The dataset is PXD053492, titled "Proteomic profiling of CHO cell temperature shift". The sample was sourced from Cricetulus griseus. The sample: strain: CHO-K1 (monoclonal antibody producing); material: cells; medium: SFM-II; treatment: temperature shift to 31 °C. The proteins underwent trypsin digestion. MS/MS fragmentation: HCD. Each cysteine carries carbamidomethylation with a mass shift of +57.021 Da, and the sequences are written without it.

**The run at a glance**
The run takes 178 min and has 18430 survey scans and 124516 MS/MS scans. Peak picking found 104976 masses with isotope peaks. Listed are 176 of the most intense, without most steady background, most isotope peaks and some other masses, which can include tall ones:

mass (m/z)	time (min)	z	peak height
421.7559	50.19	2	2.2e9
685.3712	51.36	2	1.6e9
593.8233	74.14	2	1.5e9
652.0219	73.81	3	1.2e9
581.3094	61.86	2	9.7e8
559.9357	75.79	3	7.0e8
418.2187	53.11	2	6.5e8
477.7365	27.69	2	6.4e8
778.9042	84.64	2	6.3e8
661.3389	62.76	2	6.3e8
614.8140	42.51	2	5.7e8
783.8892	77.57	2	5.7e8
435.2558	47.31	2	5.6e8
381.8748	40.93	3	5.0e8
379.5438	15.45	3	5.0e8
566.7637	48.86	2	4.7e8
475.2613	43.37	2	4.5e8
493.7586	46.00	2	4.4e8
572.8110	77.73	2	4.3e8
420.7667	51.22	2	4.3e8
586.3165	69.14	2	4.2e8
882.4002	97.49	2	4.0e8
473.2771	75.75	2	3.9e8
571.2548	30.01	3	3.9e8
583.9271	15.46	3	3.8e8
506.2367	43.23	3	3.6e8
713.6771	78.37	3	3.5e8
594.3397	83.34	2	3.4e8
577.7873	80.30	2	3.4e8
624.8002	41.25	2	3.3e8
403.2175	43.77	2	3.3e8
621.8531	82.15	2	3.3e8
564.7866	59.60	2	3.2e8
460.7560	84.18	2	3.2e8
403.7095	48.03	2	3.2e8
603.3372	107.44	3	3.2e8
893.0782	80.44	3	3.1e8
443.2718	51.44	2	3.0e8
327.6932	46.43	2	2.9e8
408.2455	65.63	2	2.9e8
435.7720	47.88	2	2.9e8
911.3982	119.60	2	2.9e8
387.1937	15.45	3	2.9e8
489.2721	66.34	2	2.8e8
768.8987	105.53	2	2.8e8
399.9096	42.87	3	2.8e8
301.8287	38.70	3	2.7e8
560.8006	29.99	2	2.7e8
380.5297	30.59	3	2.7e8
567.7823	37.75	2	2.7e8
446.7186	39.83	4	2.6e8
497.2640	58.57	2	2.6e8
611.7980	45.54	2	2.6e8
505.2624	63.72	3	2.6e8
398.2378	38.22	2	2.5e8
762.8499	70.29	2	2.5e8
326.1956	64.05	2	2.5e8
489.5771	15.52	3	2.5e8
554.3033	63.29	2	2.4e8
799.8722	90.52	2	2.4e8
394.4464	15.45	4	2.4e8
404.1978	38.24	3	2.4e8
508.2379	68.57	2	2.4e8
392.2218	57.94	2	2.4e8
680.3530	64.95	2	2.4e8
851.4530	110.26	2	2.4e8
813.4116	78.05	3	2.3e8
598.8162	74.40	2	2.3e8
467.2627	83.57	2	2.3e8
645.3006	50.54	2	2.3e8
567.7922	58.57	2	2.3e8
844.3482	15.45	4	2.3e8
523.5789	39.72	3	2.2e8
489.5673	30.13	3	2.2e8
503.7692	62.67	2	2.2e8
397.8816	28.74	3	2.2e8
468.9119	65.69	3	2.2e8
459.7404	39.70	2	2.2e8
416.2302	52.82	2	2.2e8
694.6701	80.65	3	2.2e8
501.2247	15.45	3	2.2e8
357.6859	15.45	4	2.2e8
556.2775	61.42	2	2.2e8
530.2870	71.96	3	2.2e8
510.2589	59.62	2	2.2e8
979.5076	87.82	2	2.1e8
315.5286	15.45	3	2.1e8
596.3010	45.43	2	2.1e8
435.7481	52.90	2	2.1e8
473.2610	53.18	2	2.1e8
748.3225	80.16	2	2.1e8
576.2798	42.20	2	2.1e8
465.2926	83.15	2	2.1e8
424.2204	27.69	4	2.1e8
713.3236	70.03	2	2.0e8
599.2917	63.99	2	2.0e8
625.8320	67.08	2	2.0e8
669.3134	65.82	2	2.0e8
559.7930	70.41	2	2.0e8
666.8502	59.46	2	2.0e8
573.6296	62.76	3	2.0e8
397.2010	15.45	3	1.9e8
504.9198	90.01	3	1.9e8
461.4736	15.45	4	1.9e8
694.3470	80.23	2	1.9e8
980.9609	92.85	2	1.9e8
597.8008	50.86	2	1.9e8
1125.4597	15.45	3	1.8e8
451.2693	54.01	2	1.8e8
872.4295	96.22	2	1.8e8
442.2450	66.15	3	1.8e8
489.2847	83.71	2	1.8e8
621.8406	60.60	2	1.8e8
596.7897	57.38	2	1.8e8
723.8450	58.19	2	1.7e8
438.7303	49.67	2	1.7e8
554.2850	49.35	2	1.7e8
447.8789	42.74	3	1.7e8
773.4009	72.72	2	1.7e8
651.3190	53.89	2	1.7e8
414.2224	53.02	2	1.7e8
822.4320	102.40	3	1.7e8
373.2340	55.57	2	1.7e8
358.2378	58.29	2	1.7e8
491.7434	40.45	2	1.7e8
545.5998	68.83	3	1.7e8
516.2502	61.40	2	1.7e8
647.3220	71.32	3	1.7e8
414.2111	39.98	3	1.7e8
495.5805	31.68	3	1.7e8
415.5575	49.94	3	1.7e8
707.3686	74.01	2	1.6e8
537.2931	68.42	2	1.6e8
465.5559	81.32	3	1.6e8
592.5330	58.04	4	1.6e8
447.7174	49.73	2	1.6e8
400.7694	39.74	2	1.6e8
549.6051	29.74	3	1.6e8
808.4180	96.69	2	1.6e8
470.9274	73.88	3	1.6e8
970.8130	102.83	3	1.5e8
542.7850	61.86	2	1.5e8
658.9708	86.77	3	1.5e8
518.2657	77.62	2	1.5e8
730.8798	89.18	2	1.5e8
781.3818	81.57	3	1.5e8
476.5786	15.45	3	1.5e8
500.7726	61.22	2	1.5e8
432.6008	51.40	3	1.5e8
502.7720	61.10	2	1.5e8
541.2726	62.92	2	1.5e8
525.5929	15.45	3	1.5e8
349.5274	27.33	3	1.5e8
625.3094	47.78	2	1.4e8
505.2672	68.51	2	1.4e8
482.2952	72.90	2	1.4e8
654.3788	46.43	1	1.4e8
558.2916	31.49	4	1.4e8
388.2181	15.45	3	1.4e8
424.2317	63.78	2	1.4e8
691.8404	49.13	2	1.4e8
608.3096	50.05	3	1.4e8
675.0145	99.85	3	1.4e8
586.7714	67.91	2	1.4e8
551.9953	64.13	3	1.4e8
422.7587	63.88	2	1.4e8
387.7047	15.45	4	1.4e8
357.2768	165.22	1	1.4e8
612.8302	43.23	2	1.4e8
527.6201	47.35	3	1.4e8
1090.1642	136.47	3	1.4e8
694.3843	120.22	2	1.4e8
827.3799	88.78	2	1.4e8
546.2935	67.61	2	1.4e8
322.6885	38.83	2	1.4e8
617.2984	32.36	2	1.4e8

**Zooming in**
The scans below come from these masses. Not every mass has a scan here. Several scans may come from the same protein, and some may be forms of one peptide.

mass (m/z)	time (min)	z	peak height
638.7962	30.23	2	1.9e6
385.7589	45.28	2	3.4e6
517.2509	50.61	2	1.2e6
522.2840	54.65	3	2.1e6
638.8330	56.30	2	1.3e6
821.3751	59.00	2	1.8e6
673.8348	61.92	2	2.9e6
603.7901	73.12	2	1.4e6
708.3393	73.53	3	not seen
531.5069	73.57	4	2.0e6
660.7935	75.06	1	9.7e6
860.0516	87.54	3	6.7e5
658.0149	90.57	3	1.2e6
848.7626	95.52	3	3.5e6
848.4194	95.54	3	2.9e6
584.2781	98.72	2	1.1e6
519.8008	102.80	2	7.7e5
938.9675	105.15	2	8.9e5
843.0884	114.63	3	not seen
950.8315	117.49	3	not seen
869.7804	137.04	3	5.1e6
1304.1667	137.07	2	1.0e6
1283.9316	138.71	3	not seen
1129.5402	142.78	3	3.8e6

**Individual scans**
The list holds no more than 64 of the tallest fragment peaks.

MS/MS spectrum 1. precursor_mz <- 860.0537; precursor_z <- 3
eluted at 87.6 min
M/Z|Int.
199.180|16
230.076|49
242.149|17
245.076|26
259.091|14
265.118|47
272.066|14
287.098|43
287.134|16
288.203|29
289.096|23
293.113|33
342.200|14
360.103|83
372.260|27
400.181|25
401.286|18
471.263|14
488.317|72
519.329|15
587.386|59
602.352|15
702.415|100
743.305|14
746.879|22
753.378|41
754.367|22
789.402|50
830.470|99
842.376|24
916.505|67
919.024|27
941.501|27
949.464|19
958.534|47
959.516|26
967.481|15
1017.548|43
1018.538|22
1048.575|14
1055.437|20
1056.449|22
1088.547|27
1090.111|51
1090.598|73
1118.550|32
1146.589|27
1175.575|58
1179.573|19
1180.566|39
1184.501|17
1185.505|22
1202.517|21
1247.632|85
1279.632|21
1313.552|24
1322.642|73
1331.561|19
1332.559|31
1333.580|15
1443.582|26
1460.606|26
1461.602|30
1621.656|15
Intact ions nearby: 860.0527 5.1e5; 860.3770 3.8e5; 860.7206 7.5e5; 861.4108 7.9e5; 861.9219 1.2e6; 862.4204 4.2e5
Top candidate: EYLQTHWDEEECQQDVSLLR
ID confidence: 0.99
Marked peaks: 265.118 a(2), 288.203 y(2), 293.113 b(2), 401.286 y(3), 471.263 y(8)-NH3 2+, 488.317 y(4), 587.386 y(5), 702.415 y(6), 830.470 y(7), 941.501 y(8)-NH3, 958.534 y(8), 1056.449 b(8)-NH3, 1118.550 y(9), 1184.501 b(9)-H2O, 1185.505 b(9)-H2O iso1, 1202.517 b(9), 1313.552 b(10)-H2O, 1331.561 b(10), 1443.582 b(11)-NH3, 1460.606 b(11), 1461.602 b(11) iso1

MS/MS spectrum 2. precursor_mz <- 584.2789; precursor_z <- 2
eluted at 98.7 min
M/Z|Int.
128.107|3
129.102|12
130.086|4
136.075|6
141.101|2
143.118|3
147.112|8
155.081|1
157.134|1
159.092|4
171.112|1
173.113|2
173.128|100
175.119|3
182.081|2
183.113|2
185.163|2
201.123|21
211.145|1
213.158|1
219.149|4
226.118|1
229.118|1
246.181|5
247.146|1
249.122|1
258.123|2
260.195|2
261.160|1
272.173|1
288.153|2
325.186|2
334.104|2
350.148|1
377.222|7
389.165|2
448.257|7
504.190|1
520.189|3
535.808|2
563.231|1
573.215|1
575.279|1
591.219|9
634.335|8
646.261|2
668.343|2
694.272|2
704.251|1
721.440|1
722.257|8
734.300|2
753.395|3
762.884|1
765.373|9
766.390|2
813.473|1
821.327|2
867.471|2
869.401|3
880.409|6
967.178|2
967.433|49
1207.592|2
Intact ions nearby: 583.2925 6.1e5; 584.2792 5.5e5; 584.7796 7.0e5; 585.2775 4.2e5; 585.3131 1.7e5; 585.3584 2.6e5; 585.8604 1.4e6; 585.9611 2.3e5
Top candidate: SISDMWAMVK
ID confidence: 0.99
Marked peaks: 129.102 y(1)-H2O, 130.086 y(1)-NH3, 147.112 y(1), 159.092 immonium W, 173.128 a(2), 183.113 b(2)-H2O, 201.123 b(2), 246.181 y(2), 258.123 int. WA, 288.153 b(3), 334.104 int. SDM, 377.222 y(3), 389.165 int. MWA, 448.257 y(4), 504.190 int. DMWA, 575.279 p-H2O 2+, 634.335 y(5), 765.373 y(6), 880.409 y(7), 967.433 y(8)

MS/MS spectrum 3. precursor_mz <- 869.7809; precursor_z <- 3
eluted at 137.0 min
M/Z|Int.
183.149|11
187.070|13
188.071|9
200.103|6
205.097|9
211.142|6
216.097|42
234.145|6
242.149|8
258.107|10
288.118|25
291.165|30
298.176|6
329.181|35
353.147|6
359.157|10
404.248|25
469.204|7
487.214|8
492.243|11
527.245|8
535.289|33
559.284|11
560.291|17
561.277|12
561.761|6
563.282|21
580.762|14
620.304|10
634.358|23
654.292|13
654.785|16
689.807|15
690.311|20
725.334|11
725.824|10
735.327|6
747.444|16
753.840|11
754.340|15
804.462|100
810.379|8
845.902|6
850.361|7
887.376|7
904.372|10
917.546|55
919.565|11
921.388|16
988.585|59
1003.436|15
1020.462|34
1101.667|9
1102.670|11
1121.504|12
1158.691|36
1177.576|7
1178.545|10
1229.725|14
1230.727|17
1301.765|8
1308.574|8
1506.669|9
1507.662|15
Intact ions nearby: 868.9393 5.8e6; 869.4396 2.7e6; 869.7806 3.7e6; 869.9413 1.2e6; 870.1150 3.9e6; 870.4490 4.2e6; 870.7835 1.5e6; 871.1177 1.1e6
Top candidate: TNLYQDDAVTGEAAGLALGLVMLGSK
ID confidence: 0.99
Marked peaks: 187.070 int. DA, 200.103 int. AAG, 216.097 b(2), 234.145 y(2), 242.149 int. AGL, 258.107 int. GEA, 288.118 int. TGE, 291.165 y(3), 329.181 b(3), 359.157 int. TGEA, 404.248 y(4), 492.243 b(4), 535.289 y(5), 620.304 b(5), 634.358 y(6), 735.327 b(6), 747.444 y(7), 804.462 y(8), 850.361 b(7), 904.372 b(8)-NH3, 917.546 y(9), 921.388 b(8), 988.585 y(10), 1003.436 b(9)-NH3, 1020.462 b(9), 1101.667 y(11), 1102.670 y(11) iso1, 1121.504 b(10), 1158.691 y(12), 1229.725 y(13), 1230.727 y(13) iso1, 1506.669 b(15), 1507.662 b(15) iso1

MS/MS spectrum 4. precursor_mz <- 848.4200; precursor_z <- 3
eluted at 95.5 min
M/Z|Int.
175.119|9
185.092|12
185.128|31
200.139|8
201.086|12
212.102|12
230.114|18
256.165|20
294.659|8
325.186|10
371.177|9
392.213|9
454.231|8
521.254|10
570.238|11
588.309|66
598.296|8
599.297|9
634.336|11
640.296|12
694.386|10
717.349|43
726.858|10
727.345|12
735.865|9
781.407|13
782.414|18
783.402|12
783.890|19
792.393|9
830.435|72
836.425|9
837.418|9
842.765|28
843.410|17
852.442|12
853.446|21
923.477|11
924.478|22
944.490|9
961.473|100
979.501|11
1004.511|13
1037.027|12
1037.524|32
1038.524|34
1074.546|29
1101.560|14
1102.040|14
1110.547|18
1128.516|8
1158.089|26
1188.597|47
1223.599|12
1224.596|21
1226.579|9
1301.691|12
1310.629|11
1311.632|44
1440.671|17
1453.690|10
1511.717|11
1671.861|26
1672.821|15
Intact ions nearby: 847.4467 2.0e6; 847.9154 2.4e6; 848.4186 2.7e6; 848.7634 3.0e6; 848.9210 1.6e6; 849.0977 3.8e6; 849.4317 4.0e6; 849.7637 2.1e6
Top candidate: [-17.0265]-QTLEDASKPCLINIM[+15.9949]IEPQSTR
ID confidence: 0.65
Runners-up: [-17.0265]-QTLEDASKP[+15.9949]CLINIMIEPQSTR, probability 0.25
Marked peaks for the leading candidate: 175.119 y(1), 185.092 a(2), 294.659 y(5) 2+, 570.238 b(5), 588.309 y(5), 598.296 int. PCLIN, 717.349 y(6), 727.345 b(13) 2+, 783.890 b(14) 2+, 830.435 y(7), 1226.579 b(11), 1453.690 b(13)
Likely co-fragmented peptide: ALAESWNAAFLESSAK (2+), giving 185.128 b(2), 256.165 b(3), 392.213 y(4), 521.254 y(5), 634.336 y(6), 781.407 y(7), 852.442 y(8), 923.477 y(9), 1037.524 y(10), 1223.599 y(11), 1310.629 y(12)

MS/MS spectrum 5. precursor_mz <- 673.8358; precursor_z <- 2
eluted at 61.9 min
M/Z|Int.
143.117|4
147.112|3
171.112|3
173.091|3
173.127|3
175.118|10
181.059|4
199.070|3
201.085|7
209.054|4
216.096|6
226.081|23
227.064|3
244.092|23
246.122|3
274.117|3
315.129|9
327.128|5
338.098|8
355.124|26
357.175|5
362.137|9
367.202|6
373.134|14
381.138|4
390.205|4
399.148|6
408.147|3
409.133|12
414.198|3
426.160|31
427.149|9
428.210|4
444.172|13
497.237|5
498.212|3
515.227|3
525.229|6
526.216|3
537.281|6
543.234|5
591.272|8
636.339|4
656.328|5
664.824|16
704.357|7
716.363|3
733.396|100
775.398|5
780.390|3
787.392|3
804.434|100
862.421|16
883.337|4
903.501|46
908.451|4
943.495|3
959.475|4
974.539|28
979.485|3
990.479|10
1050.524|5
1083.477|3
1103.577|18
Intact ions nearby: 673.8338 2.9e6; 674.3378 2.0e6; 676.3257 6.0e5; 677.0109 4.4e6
Top candidate: ENEAVAPVFTNR
ID confidence: 0.99
Marked peaks: 143.117 int. AV-CO, 171.112 int. AV, 173.091 int. EA-CO, 175.118 y(1), 201.085 int. EA, 216.096 a(2), 226.081 b(2)-H2O, 227.064 b(2)-NH3, 244.092 b(2), 315.129 int. NEA, 355.124 b(3)-H2O, 367.202 y(6) 2+, 373.134 b(3), 390.205 y(3), 414.198 int. NEAV, 426.160 b(4)-H2O, 427.149 b(4)-NH3, 444.172 b(4), 525.229 b(5)-H2O, 526.216 b(5)-NH3, 537.281 y(4), 543.234 b(5), 636.339 y(5), 664.824 p-H2O 2+, 716.363 y(6)-NH3, 733.396 y(6), 804.434 y(7), 903.501 y(8), 974.539 y(9), 1103.577 y(10)
Likely co-fragmented peptide: QDLQSALAESER (2+), giving 357.175 b(3), 591.272 y(5), 704.357 y(6), 862.421 y(8), 990.479 y(9)

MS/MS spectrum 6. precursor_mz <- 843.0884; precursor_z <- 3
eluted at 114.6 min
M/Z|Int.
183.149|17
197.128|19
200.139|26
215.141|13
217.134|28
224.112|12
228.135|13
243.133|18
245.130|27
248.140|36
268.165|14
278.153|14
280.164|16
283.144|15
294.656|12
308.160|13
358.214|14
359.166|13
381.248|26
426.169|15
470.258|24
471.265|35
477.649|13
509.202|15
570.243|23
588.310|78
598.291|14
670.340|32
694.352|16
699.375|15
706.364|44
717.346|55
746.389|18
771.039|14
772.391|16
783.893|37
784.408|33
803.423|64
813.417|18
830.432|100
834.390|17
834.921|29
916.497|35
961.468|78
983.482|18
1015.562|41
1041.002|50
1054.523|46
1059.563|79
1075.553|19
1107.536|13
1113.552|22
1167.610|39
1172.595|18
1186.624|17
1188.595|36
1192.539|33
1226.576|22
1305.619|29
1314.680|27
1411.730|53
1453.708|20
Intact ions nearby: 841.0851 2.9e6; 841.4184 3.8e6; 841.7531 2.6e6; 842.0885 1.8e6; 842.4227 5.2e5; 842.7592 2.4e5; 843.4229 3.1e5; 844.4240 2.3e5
Top candidate: [-17.0265]-QTLEDASKPCLINIMIEPQSTR
ID confidence: 0.90
Marked peaks: 294.656 y(5) 2+, 308.160 b(3)-H2O, 358.214 int. IMI, 570.243 b(5), 588.310 y(5), 670.340 b(12) 2+, 699.375 y(12)-NH3 2+, 717.346 y(6), 772.391 y(20) 3+, 783.893 b(14) 2+, 813.417 y(7)-NH3, 830.432 y(7), 961.468 y(8), 1188.595 y(10), 1226.576 b(11), 1453.708 b(13)
Likely co-fragmented peptide: QFPFLASNYEVIMK (2+), giving 278.153 y(2), 983.482 y(8), 1054.523 y(9), 1167.610 y(10), 1314.680 y(11), 1411.730 y(12)

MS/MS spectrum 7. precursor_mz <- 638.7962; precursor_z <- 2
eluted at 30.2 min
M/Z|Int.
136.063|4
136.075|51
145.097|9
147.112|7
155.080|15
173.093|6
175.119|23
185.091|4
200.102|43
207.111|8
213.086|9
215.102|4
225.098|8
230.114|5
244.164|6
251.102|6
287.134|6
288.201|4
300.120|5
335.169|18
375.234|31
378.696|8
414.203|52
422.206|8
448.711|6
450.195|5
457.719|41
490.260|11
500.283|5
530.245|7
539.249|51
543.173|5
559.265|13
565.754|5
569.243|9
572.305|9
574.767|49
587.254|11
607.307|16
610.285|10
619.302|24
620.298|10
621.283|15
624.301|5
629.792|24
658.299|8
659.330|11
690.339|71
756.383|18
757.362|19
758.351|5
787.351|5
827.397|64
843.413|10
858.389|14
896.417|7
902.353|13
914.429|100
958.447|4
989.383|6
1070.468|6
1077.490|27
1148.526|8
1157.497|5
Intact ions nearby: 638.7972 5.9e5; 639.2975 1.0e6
Top candidate: GAAYSHAEDSIR
ID confidence: 0.99
Marked peaks: 136.075 immonium Y, 175.119 y(1), 200.102 b(3), 225.098 int. SH, 251.102 int. YS, 288.201 y(2), 375.234 y(3), 414.203 y(7) 2+, 448.711 y(8)-H2O 2+, 450.195 b(5), 457.719 y(8) 2+, 490.260 y(4), 530.245 y(9)-H2O 2+, 539.249 y(9) 2+, 569.243 b(6)-H2O, 574.767 y(10) 2+, 587.254 b(6), 610.285 y(11) 2+, 619.302 y(5), 629.792 p-H2O 2+, 658.299 b(7), 690.339 y(6), 827.397 y(7), 896.417 y(8)-H2O, 902.353 b(9), 914.429 y(8), 989.383 b(10), 1077.490 y(9), 1148.526 y(10)

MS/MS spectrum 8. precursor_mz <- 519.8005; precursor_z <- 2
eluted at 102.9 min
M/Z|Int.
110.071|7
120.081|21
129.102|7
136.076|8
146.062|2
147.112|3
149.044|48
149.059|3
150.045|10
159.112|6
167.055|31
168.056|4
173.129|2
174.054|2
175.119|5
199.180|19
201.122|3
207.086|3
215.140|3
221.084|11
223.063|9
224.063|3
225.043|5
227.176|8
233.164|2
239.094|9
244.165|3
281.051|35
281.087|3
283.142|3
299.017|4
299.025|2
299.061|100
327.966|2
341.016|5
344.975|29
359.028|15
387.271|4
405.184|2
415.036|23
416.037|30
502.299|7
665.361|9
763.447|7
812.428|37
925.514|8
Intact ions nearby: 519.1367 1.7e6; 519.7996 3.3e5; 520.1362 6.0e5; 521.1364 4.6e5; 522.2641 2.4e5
Top candidate: ILFYDVLR
ID confidence: 0.99
Marked peaks: 120.081 immonium F, 136.076 immonium Y, 175.119 y(1), 199.180 a(2), 227.176 b(2), 387.271 y(3), 502.299 y(4), 665.361 y(5), 812.428 y(6), 925.514 y(7)

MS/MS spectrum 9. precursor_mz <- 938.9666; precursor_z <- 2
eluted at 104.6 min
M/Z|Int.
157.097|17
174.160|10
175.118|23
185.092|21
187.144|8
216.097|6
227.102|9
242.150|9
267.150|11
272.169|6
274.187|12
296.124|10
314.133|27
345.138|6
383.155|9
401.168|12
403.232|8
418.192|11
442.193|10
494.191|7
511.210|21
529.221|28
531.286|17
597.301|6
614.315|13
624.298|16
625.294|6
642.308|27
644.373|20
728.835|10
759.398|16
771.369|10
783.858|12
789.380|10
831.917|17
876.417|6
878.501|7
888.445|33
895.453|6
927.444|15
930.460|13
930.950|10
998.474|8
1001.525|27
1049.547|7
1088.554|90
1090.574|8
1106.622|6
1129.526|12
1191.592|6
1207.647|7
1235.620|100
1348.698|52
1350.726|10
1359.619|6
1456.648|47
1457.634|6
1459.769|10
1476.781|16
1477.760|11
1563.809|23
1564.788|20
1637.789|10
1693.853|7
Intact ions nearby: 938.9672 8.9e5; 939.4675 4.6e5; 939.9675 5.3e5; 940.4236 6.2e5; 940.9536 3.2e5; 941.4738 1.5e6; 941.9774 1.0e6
Top candidate: SPESQLFSIEDIQEVR
ID confidence: 0.99
Marked peaks: 157.097 a(2), 175.118 y(1), 185.092 b(2), 216.097 int. SQ, 227.102 int. PE, 242.150 int. QL, 274.187 y(2), 296.124 b(3)-H2O, 314.133 b(3), 345.138 int. ESQ, 383.155 b(4)-H2O, 401.168 b(4), 403.232 y(3), 442.193 int. PESQ, 511.210 b(5)-H2O, 529.221 b(5), 531.286 y(4), 614.315 a(6), 624.298 b(6)-H2O, 625.294 b(6)-NH3, 642.308 b(6), 644.373 y(5), 759.398 y(6), 771.369 b(7)-H2O, 789.380 b(7), 876.417 b(8), 888.445 y(7), 895.453 y(15) 2+, 930.460 p-NH3 2+, 1001.525 y(8), 1088.554 y(9), 1235.620 y(10), 1348.698 y(11), 1476.781 y(12), 1563.809 y(13)

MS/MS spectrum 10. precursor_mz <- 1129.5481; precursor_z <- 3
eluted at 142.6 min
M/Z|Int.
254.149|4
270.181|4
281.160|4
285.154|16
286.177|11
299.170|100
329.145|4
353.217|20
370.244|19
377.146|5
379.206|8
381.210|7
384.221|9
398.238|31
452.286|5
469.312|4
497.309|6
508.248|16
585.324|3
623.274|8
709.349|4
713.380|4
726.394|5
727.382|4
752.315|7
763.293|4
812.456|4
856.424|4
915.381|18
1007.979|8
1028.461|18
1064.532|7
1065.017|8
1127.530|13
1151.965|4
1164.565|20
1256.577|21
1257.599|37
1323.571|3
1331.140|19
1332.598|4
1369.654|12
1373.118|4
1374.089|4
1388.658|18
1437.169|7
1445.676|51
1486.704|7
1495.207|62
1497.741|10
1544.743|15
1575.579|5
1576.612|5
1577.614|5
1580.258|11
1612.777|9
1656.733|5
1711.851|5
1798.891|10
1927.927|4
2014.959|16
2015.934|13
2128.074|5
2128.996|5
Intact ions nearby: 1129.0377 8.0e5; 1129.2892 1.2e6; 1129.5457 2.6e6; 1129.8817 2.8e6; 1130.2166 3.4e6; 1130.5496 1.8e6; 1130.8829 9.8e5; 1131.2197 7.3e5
Top candidate: LNAVVNDFWAEISESVDKIEVLYEDEGFR
ID confidence: 0.99
Marked peaks: 270.181 int. AVV, 281.160 b(3)-H2O, 285.154 int. NAV, 299.170 b(3), 329.145 int. VND, 370.244 a(4), 377.146 int. NDF, 379.206 y(3), 381.210 b(4)-NH3, 384.221 int. NAVV, 398.238 b(4), 469.312 a(5), 497.309 b(5), 508.248 y(4), 623.274 y(5), 709.349 b(7)-NH3, 752.315 y(6), 856.424 y(14) 2+, 915.381 y(7), 1007.979 y(17) 2+, 1028.461 y(8), 1064.532 y(18) 2+, 1127.530 y(9), 1164.565 y(20) 2+, 1256.577 y(10), 1257.599 y(21) 2+, 1331.140 y(22) 2+, 1369.654 y(11), 1388.658 y(23) 2+, 1437.169 y(24)-NH3 2+, 1445.676 y(24) 2+, 1486.704 y(25)-NH3 2+, 1495.207 y(25) 2+, 1497.741 y(12), 1544.743 y(26) 2+, 1580.258 y(27) 2+, 1612.777 y(13), 1711.851 y(14), 1798.891 y(15), 1927.927 y(16), 2014.959 y(17), 2128.074 y(18)

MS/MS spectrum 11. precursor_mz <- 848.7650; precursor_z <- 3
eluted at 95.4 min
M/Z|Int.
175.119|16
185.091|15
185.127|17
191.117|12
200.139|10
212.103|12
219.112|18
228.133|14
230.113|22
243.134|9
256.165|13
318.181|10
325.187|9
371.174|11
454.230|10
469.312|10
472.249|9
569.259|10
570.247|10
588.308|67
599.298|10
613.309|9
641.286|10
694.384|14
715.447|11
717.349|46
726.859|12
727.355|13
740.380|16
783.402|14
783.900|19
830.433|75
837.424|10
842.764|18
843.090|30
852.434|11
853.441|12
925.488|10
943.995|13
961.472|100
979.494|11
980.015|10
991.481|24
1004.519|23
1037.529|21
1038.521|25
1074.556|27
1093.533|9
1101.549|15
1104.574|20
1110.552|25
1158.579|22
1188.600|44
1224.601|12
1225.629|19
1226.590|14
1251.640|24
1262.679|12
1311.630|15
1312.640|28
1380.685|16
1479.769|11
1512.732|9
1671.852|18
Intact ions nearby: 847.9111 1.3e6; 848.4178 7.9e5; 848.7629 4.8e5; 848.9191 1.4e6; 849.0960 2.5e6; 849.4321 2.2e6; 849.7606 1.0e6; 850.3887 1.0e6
Against scan 6, this peptide measures about 17.03 Da heavier. Shared peaks include that scan's y(5), y(6), y(7), y(8) and y(10).
Top candidate: QTLEDASKPCLINIMIEPQSTR
ID confidence: 0.99
Marked peaks: 175.119 y(1), 200.139 int. IN-CO, 212.103 b(2)-H2O, 228.133 int. IN, 230.113 b(2), 243.134 int. LE, 325.187 b(3)-H2O, 371.174 int. PCL, 454.230 b(4)-H2O, 569.259 b(5)-H2O, 570.247 b(5)-NH3, 588.308 y(5), 717.349 y(6), 726.859 b(13)-H2O 2+, 727.355 b(13)-NH3 2+, 783.402 b(14)-H2O 2+, 783.900 b(14)-NH3 2+, 830.433 y(7), 842.764 p-H2O 3+, 843.090 p-NH3 3+, 943.995 y(16) 2+, 961.472 y(8), 1074.556 y(9), 1101.549 y(19) 2+, 1188.600 y(10), 1671.852 y(14)
Likely co-fragmented peptide: AFVEFLTDEIKEEK (2+), giving 219.112 b(2), 318.181 b(3), 1104.574 y(9), 1251.640 y(10), 1380.685 y(11)

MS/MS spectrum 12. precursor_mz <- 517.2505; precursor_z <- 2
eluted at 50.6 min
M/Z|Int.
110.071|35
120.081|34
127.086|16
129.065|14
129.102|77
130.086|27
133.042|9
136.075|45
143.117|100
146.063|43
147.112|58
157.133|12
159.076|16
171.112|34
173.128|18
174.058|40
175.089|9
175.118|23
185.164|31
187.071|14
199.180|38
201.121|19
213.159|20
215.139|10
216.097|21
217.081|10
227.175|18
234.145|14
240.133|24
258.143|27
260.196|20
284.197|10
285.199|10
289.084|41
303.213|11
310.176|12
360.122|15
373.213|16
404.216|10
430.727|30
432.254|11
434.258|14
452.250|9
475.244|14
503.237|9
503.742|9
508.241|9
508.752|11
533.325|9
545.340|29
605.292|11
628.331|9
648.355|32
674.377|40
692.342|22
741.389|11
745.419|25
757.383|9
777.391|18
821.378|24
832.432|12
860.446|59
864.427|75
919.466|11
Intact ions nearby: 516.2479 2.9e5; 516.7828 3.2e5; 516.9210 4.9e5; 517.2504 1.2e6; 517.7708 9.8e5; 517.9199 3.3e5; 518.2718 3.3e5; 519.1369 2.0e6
Top candidate: [+42.0106]-MDAELERK
ID confidence: 0.99
Marked peaks: 129.102 y(1)-H2O, 130.086 y(1)-NH3, 146.063 a(1), 147.112 y(1), 174.058 b(1), 289.084 b(2), 303.213 y(2), 360.122 b(3), 373.213 y(6) 2+, 430.727 y(7) 2+, 432.254 y(3), 508.241 p-H2O 2+, 545.340 y(4), 674.377 y(5), 745.419 y(6), 860.446 y(7)
Likely co-fragmented peptide: GLSEDVSISK (2+), giving 171.112 b(2), 234.145 y(2), 258.143 b(3), 434.258 y(4), 533.325 y(5), 648.355 y(6), 864.427 y(8)

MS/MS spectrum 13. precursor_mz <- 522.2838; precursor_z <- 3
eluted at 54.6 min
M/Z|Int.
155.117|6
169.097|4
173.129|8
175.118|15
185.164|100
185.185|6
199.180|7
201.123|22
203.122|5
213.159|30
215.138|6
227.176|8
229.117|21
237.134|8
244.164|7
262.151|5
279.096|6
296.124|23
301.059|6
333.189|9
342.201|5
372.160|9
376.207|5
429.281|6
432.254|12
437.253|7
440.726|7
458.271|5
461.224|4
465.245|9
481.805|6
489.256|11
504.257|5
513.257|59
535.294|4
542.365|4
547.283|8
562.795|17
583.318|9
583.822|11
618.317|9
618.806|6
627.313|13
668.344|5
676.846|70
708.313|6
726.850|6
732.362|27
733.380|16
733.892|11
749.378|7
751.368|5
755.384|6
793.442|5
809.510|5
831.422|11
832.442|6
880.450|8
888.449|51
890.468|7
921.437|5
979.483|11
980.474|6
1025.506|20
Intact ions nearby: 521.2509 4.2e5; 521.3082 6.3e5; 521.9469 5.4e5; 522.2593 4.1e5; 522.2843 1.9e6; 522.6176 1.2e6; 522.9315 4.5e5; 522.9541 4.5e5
Top candidate: VIVEVHGVGQDVASR
ID confidence: 0.99
Marked peaks: 175.118 y(1), 185.164 a(2), 201.123 int. VE-CO, 213.159 b(2), 229.117 int. VE, 237.134 int. VH, 262.151 y(2), 333.189 y(3), 342.201 int. IVE, 432.254 y(4), 465.245 int. VEVH, 504.257 y(10)-H2O 2+, 513.257 y(10) 2+, 547.283 y(5), 562.795 y(11) 2+, 618.806 y(12)-NH3 2+, 627.313 y(12) 2+, 676.846 y(13) 2+, 732.362 y(7), 733.380 y(14) 2+, 831.422 y(8), 888.449 y(9), 1025.506 y(10)

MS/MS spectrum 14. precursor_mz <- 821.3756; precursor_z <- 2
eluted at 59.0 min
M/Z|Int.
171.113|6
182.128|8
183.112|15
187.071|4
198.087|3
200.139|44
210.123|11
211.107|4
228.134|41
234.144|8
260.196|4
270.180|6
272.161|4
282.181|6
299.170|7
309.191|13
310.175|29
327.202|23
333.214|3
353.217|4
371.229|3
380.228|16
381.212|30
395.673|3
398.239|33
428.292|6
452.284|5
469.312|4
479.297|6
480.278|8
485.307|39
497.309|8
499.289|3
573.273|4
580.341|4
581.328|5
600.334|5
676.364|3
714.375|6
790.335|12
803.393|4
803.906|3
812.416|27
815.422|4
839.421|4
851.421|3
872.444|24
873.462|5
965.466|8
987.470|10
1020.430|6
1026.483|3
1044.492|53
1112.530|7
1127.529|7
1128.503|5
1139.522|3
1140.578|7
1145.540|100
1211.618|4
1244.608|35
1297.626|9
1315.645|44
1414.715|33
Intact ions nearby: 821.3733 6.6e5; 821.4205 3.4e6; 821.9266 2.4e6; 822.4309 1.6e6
Top candidate: GTGEGQFNEQNFVSK
ID confidence: 0.90
Marked peaks: 198.087 b(3)-H2O, 234.144 y(2), 333.214 y(3), 480.278 y(4), 851.421 y(7), 965.466 y(8), 1112.530 y(9), 1297.626 y(11)
Likely co-fragmented peptide: QVVAVTGDGTNDGPALK (2+), giving 228.134 b(2), 260.196 y(2), 327.202 b(3), 398.239 b(4), 485.307 y(5), 497.309 b(5), 600.334 y(6), 714.375 y(7), 815.422 y(8), 872.444 y(9), 987.470 y(10), 1044.492 y(11), 1145.540 y(12), 1244.608 y(13), 1315.645 y(14), 1414.715 y(15)

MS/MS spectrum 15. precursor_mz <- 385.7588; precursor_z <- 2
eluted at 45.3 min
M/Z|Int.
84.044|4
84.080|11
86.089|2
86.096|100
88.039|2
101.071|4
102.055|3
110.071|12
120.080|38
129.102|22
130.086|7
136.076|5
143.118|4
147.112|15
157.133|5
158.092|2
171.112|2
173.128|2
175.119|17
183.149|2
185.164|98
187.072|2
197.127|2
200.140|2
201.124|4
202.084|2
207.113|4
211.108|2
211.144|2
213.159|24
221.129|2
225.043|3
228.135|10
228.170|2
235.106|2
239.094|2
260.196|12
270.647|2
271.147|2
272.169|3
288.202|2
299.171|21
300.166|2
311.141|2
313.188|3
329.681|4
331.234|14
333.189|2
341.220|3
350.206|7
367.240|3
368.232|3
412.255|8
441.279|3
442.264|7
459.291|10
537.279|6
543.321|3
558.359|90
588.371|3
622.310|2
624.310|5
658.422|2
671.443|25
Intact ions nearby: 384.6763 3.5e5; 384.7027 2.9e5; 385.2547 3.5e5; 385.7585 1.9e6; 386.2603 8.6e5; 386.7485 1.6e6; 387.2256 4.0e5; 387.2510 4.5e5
Top candidate: VIVQALK
ID confidence: 0.80
Runners-up: VLVQAIK, probability 0.15
Marked peaks for the leading candidate: 84.044 immonium Q-NH3, 84.080 immonium K-NH3, 86.096 immonium L/I, 101.071 immonium Q, 129.102 y(1)-H2O, 130.086 y(1)-NH3, 147.112 y(1), 185.164 a(2), 200.140 int. VQ-CO, 213.159 b(2), 228.135 int. VQ, 260.196 y(2), 299.171 int. VQA, 313.188 int. QAL, 331.234 y(3), 341.220 int. IVQ, 412.255 int. IVQA, 441.279 y(4)-H2O, 442.264 y(4)-NH3, 459.291 y(4), 558.359 y(5), 671.443 y(6)

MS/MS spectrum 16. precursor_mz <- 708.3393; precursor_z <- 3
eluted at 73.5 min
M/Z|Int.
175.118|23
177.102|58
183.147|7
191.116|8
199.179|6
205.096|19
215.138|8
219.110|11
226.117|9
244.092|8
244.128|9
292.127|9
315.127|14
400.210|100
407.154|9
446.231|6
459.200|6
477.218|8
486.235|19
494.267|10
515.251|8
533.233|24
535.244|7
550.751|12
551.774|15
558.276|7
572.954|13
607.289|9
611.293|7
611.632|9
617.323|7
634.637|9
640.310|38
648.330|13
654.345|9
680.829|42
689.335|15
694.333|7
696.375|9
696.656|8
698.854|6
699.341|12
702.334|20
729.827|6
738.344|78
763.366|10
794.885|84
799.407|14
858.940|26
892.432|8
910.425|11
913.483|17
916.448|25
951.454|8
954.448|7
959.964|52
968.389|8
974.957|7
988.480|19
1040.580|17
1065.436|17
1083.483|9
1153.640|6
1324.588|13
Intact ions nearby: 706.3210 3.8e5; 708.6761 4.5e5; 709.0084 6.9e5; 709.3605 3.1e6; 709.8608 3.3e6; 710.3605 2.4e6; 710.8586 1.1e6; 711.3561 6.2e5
Top candidate: GFSDKLDFLEGDQRPNER
ID confidence: 0.99
Marked peaks: 175.118 y(1), 177.102 a(2), 205.096 b(2), 244.092 int. DQ, 244.128 int. DK, 292.127 b(3), 400.210 y(6) 2+, 407.154 b(4), 486.235 y(8) 2+, 515.251 y(4), 535.244 b(5), 550.751 y(9) 2+, 607.289 y(10) 2+, 640.310 y(16) 3+, 648.330 b(6), 680.829 y(11) 2+, 689.335 y(17) 3+, 702.334 p-H2O 3+, 729.827 y(12)-NH3 2+, 738.344 y(12) 2+, 763.366 b(7), 794.885 y(13) 2+, 799.407 y(6), 858.940 y(14) 2+, 892.432 b(8)-H2O, 910.425 b(8), 916.448 y(15) 2+, 951.454 y(16)-NH3 2+, 954.448 y(8)-NH3, 959.964 y(16) 2+, 974.957 b(17) 2+, 1083.483 y(9)-NH3, 1324.588 b(12)

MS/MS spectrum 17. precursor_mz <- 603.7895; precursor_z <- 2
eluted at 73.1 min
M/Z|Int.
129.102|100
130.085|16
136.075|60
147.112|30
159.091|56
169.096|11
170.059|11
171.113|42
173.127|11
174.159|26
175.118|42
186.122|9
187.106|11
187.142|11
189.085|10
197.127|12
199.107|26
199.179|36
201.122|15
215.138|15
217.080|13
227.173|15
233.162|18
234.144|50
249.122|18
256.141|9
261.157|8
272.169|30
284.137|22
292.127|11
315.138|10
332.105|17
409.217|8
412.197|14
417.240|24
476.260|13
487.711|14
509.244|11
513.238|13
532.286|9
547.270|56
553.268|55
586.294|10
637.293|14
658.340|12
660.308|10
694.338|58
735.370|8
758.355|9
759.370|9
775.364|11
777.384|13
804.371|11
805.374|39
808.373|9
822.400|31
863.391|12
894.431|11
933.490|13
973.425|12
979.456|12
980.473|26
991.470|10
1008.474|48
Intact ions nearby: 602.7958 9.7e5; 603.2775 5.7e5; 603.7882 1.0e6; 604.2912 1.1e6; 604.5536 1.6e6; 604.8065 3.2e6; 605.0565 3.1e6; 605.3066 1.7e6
Top candidate: TPWQFPTDSK
ID confidence: 0.99
Marked peaks: 129.102 y(1)-H2O, 130.085 y(1)-NH3, 147.112 y(1), 159.091 immonium W, 171.113 a(2), 189.085 int. TD-CO, 199.107 b(2), 217.080 int. TD, 234.144 y(2), 256.141 int. PW-CO, 284.137 int. PW, 412.197 int. PWQ, 513.238 b(4), 547.270 y(5), 553.268 y(9) 2+, 660.308 b(5), 694.338 y(6), 805.374 y(7)-NH3, 822.400 y(7), 1008.474 y(8)

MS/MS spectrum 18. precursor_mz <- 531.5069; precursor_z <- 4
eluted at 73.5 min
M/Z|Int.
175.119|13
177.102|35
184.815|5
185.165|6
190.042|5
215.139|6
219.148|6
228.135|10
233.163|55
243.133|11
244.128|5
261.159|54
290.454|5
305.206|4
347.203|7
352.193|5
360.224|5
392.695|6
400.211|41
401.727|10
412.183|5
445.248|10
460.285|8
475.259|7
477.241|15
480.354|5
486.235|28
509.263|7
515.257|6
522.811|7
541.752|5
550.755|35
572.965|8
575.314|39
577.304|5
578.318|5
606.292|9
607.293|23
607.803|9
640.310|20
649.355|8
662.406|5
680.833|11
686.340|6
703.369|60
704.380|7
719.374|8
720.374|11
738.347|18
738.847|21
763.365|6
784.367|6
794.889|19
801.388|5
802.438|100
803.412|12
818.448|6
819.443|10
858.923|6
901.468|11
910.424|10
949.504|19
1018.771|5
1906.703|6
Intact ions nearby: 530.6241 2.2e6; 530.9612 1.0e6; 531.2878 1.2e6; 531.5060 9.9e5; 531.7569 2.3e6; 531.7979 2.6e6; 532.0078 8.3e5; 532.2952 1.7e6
The same neutral mass as scan 16, in a different charge state and at about the same time. Shared peaks include scan 16's y(8) 2+, y(9) 2+, y(10) 2+, y(11) 2+, y(12) 2+, y(13) 2+, y(14) 2+ and y(16) 3+.
Top candidate: GFSDKLDFLEGDQRPNER
ID confidence: 0.99
Marked peaks: 175.119 y(1), 177.102 a(2), 400.211 y(6) 2+, 486.235 y(8) 2+, 515.257 y(4), 541.752 y(9)-H2O 2+, 550.755 y(9) 2+, 572.965 y(14) 3+, 607.293 y(10) 2+, 640.310 y(16) 3+, 680.833 y(11) 2+, 738.347 y(12) 2+, 738.847 y(12) 2+ iso1, 763.365 b(7), 794.889 y(13) 2+, 858.923 y(14) 2+, 910.424 b(8)

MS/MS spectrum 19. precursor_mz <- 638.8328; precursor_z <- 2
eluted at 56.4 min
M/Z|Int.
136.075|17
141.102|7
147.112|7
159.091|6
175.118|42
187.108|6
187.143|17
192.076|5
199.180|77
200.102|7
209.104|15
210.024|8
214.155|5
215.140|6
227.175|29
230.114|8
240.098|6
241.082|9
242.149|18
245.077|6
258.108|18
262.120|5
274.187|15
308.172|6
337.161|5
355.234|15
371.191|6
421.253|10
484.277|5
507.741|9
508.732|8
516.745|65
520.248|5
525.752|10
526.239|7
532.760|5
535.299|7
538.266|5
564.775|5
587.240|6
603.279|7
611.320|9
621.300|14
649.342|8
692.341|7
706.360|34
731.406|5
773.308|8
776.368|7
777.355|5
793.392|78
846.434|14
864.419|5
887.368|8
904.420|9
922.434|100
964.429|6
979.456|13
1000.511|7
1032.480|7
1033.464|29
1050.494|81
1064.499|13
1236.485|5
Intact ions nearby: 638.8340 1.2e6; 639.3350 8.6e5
Top candidate: LLQESGNNFVR
ID confidence: 0.99
Marked peaks: 175.118 y(1), 199.180 a(2), 214.155 int. LQ-CO, 227.175 b(2), 230.114 int. QE-CO, 240.098 int. QE-H2O, 242.149 int. LQ, 258.108 int. QE, 262.120 int. NF, 274.187 y(2), 355.234 b(3), 371.191 int. LQE, 421.253 y(3), 484.277 b(4), 516.745 y(9)-H2O 2+, 525.752 y(9) 2+, 535.299 y(4), 649.342 y(5), 706.360 y(6), 776.368 y(7)-NH3, 793.392 y(7), 904.420 y(8)-H2O, 922.434 y(8), 1032.480 y(9)-H2O, 1033.464 y(9)-NH3, 1050.494 y(9)

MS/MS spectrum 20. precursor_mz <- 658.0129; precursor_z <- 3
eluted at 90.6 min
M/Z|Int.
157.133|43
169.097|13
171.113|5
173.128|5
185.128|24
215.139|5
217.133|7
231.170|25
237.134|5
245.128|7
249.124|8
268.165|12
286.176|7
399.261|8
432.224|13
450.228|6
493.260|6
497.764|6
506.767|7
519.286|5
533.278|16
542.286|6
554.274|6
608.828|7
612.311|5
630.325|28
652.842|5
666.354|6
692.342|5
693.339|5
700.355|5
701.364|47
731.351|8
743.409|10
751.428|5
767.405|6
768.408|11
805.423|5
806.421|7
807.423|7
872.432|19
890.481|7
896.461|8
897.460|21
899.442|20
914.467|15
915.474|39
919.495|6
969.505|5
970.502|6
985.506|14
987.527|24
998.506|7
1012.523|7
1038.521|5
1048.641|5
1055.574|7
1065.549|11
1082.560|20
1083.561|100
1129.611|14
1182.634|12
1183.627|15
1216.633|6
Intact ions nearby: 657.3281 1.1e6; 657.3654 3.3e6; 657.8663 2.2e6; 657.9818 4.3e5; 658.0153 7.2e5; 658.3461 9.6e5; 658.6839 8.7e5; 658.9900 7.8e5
Top candidate: KLVEQCNLPFLPTPMGK
ID confidence: 0.90
Marked peaks: 432.224 y(4), 493.260 b(8) 2+, 533.278 y(5), 612.311 y(6)-H2O, 630.325 y(6), 743.409 y(7), 872.432 b(7), 890.481 y(8), 969.505 y(9)-H2O, 970.502 y(9)-NH3, 985.506 b(8), 987.527 y(9), 1065.549 b(9)-NH3, 1082.560 b(9)

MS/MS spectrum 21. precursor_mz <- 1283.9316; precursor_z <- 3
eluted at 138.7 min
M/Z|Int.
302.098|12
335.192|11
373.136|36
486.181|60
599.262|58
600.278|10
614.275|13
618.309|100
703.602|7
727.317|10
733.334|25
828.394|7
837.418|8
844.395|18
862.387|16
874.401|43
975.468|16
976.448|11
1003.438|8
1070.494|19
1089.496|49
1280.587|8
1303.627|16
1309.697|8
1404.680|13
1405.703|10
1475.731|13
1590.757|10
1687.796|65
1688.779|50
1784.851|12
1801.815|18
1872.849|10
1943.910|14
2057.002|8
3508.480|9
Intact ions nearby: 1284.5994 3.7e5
Top candidate: [+42.0106]-AAADDLQFEEFGDGATLLAANPDATTINIEDPGETSK
ID confidence: 0.99
Marked peaks: 302.098 int. ADD, 335.192 y(3), 373.136 int. AADD, 486.181 b(5), 599.262 b(6), 618.309 y(6), 727.317 b(7), 733.334 y(7), 844.395 y(16) 2+, 862.387 y(8), 874.401 b(8), 975.468 y(9), 1003.438 b(9), 1089.496 y(10), 1303.627 y(12), 1404.680 y(13), 1475.731 y(14), 1590.757 y(15), 1687.796 y(16), 1784.851 y(17)-NH3, 1801.815 y(17), 1872.849 y(18), 1943.910 y(19), 2057.002 y(20)

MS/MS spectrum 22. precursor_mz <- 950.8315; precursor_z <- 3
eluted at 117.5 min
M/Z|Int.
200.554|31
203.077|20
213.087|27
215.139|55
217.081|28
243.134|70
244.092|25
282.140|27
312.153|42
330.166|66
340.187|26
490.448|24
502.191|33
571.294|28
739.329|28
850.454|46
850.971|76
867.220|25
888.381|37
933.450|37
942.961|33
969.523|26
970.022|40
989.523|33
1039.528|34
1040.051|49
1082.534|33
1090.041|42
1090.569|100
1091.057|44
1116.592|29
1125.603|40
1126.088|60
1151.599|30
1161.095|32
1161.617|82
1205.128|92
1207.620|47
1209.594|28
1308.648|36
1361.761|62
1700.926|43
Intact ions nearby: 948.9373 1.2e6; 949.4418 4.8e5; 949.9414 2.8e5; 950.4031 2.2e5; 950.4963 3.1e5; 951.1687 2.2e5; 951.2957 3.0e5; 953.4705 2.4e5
Top candidate: LESLSAATTFEPLEPVKDTDIQ[+0.9840]GFLK
ID confidence: 0.60
Runners-up: LESLSAATTFEPLEPVKDTDIQGFLK via the M+1 peak, probability 0.10; anything else, probability 0.30
Marked peaks for the leading candidate: 215.139 a(2), 243.134 b(2), 312.153 b(3)-H2O, 330.166 b(3), 340.187 int. EPL, 850.971 y(15) 2+, 1039.528 y(18) 2+, 1090.041 y(19) 2+, 1116.592 y(20)-H2O 2+, 1125.603 y(20) 2+, 1161.095 y(21) 2+, 1700.926 y(15)

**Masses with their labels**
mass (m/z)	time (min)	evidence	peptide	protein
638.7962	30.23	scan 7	GAAYSHAEDSIR	Hacl1
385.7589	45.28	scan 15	VIVQALK (I or L uncertain)	Hacl1
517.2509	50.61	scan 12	[+42.0106]-MDAELERK	Blvra
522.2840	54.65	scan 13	VIVEVHGVGQDVASR	Plcd1
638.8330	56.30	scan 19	LLQESGNNFVR	Plcd1
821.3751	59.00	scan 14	GTGEGQFNEQNFVSK	Oxsm
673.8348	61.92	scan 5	ENEAVAPVFTNR	Large ribosomal subunit protein uL18m (G3HGP7)
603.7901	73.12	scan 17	TPWQFPTDSK	Hacl1
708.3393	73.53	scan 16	GFSDKLDFLEGDQRPNER	Ebna1bp2
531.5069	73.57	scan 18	GFSDKLDFLEGDQRPNER	Ebna1bp2
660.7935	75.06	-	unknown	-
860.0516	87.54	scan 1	EYLQTHWDEEECQQDVSLLR	Enoph1
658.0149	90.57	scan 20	KLVEQCNLPFLPTPMGK	Hacl1
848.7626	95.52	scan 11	QTLEDASKPCLINIMIEPQSTR	Hacl1
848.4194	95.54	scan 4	[-17.0265]-QTLEDASKPCLINIM[+15.9949]IEPQSTR (site uncertain)	Hacl1
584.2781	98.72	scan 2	SISDMWAMVK	Nup93
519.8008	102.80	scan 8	ILFYDVLR	Plcd1
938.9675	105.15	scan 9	SPESQLFSIEDIQEVR	Plcd1
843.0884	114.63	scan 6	[-17.0265]-QTLEDASKPCLINIMIEPQSTR	Hacl1
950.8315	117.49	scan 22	LESLSAATTFEPLEPVKDTDIQ[+0.9840]GFLK (uncertain)	Nup93, if the peptide is right
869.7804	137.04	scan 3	TNLYQDDAVTGEAAGLALGLVMLGSK	26S proteasome non-ATPase regulatory subunit 1 (A0A8C2MWM2)
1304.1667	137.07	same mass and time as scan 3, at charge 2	TNLYQDDAVTGEAAGLALGLVMLGSK	26S proteasome non-ATPase regulatory subunit 1 (A0A8C2MWM2)
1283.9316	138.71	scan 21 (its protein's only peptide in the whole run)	[+42.0106]-AAADDLQFEEFGDGATLLAANPDATTINIEDPGETSK	Yipf1 (rests on one peptide)
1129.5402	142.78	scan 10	LNAVVNDFWAEISESVDKIEVLYEDEGFR	26S proteasome non-ATPase regulatory subunit 1 (A0A8C2MWM2)

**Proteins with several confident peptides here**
- Scans 3 and 10: 2 peptides of 26S proteasome non-ATPase regulatory subunit 1 (LOC100760261, A0A8C2MWM2). These scans cover residues 27-55 and 499-524 of its 953 residues.
- Scans 4, 6, 7, 11, 15, 17 and 20: 5 peptides of 2-hydroxyacyl-CoA lyase (Hacl1, A0A8C2N1A3). These scans cover residues 16-22, 193-221, 309-318 and 514-535 of its 548 residues.
- Scans 8, 9, 13 and 19: 4 peptides of Phosphoinositide phospholipase C (Plcd1, G3GVA5). These scans cover residues 87-102, 390-397, 557-567 and 682-696 of its 782 residues.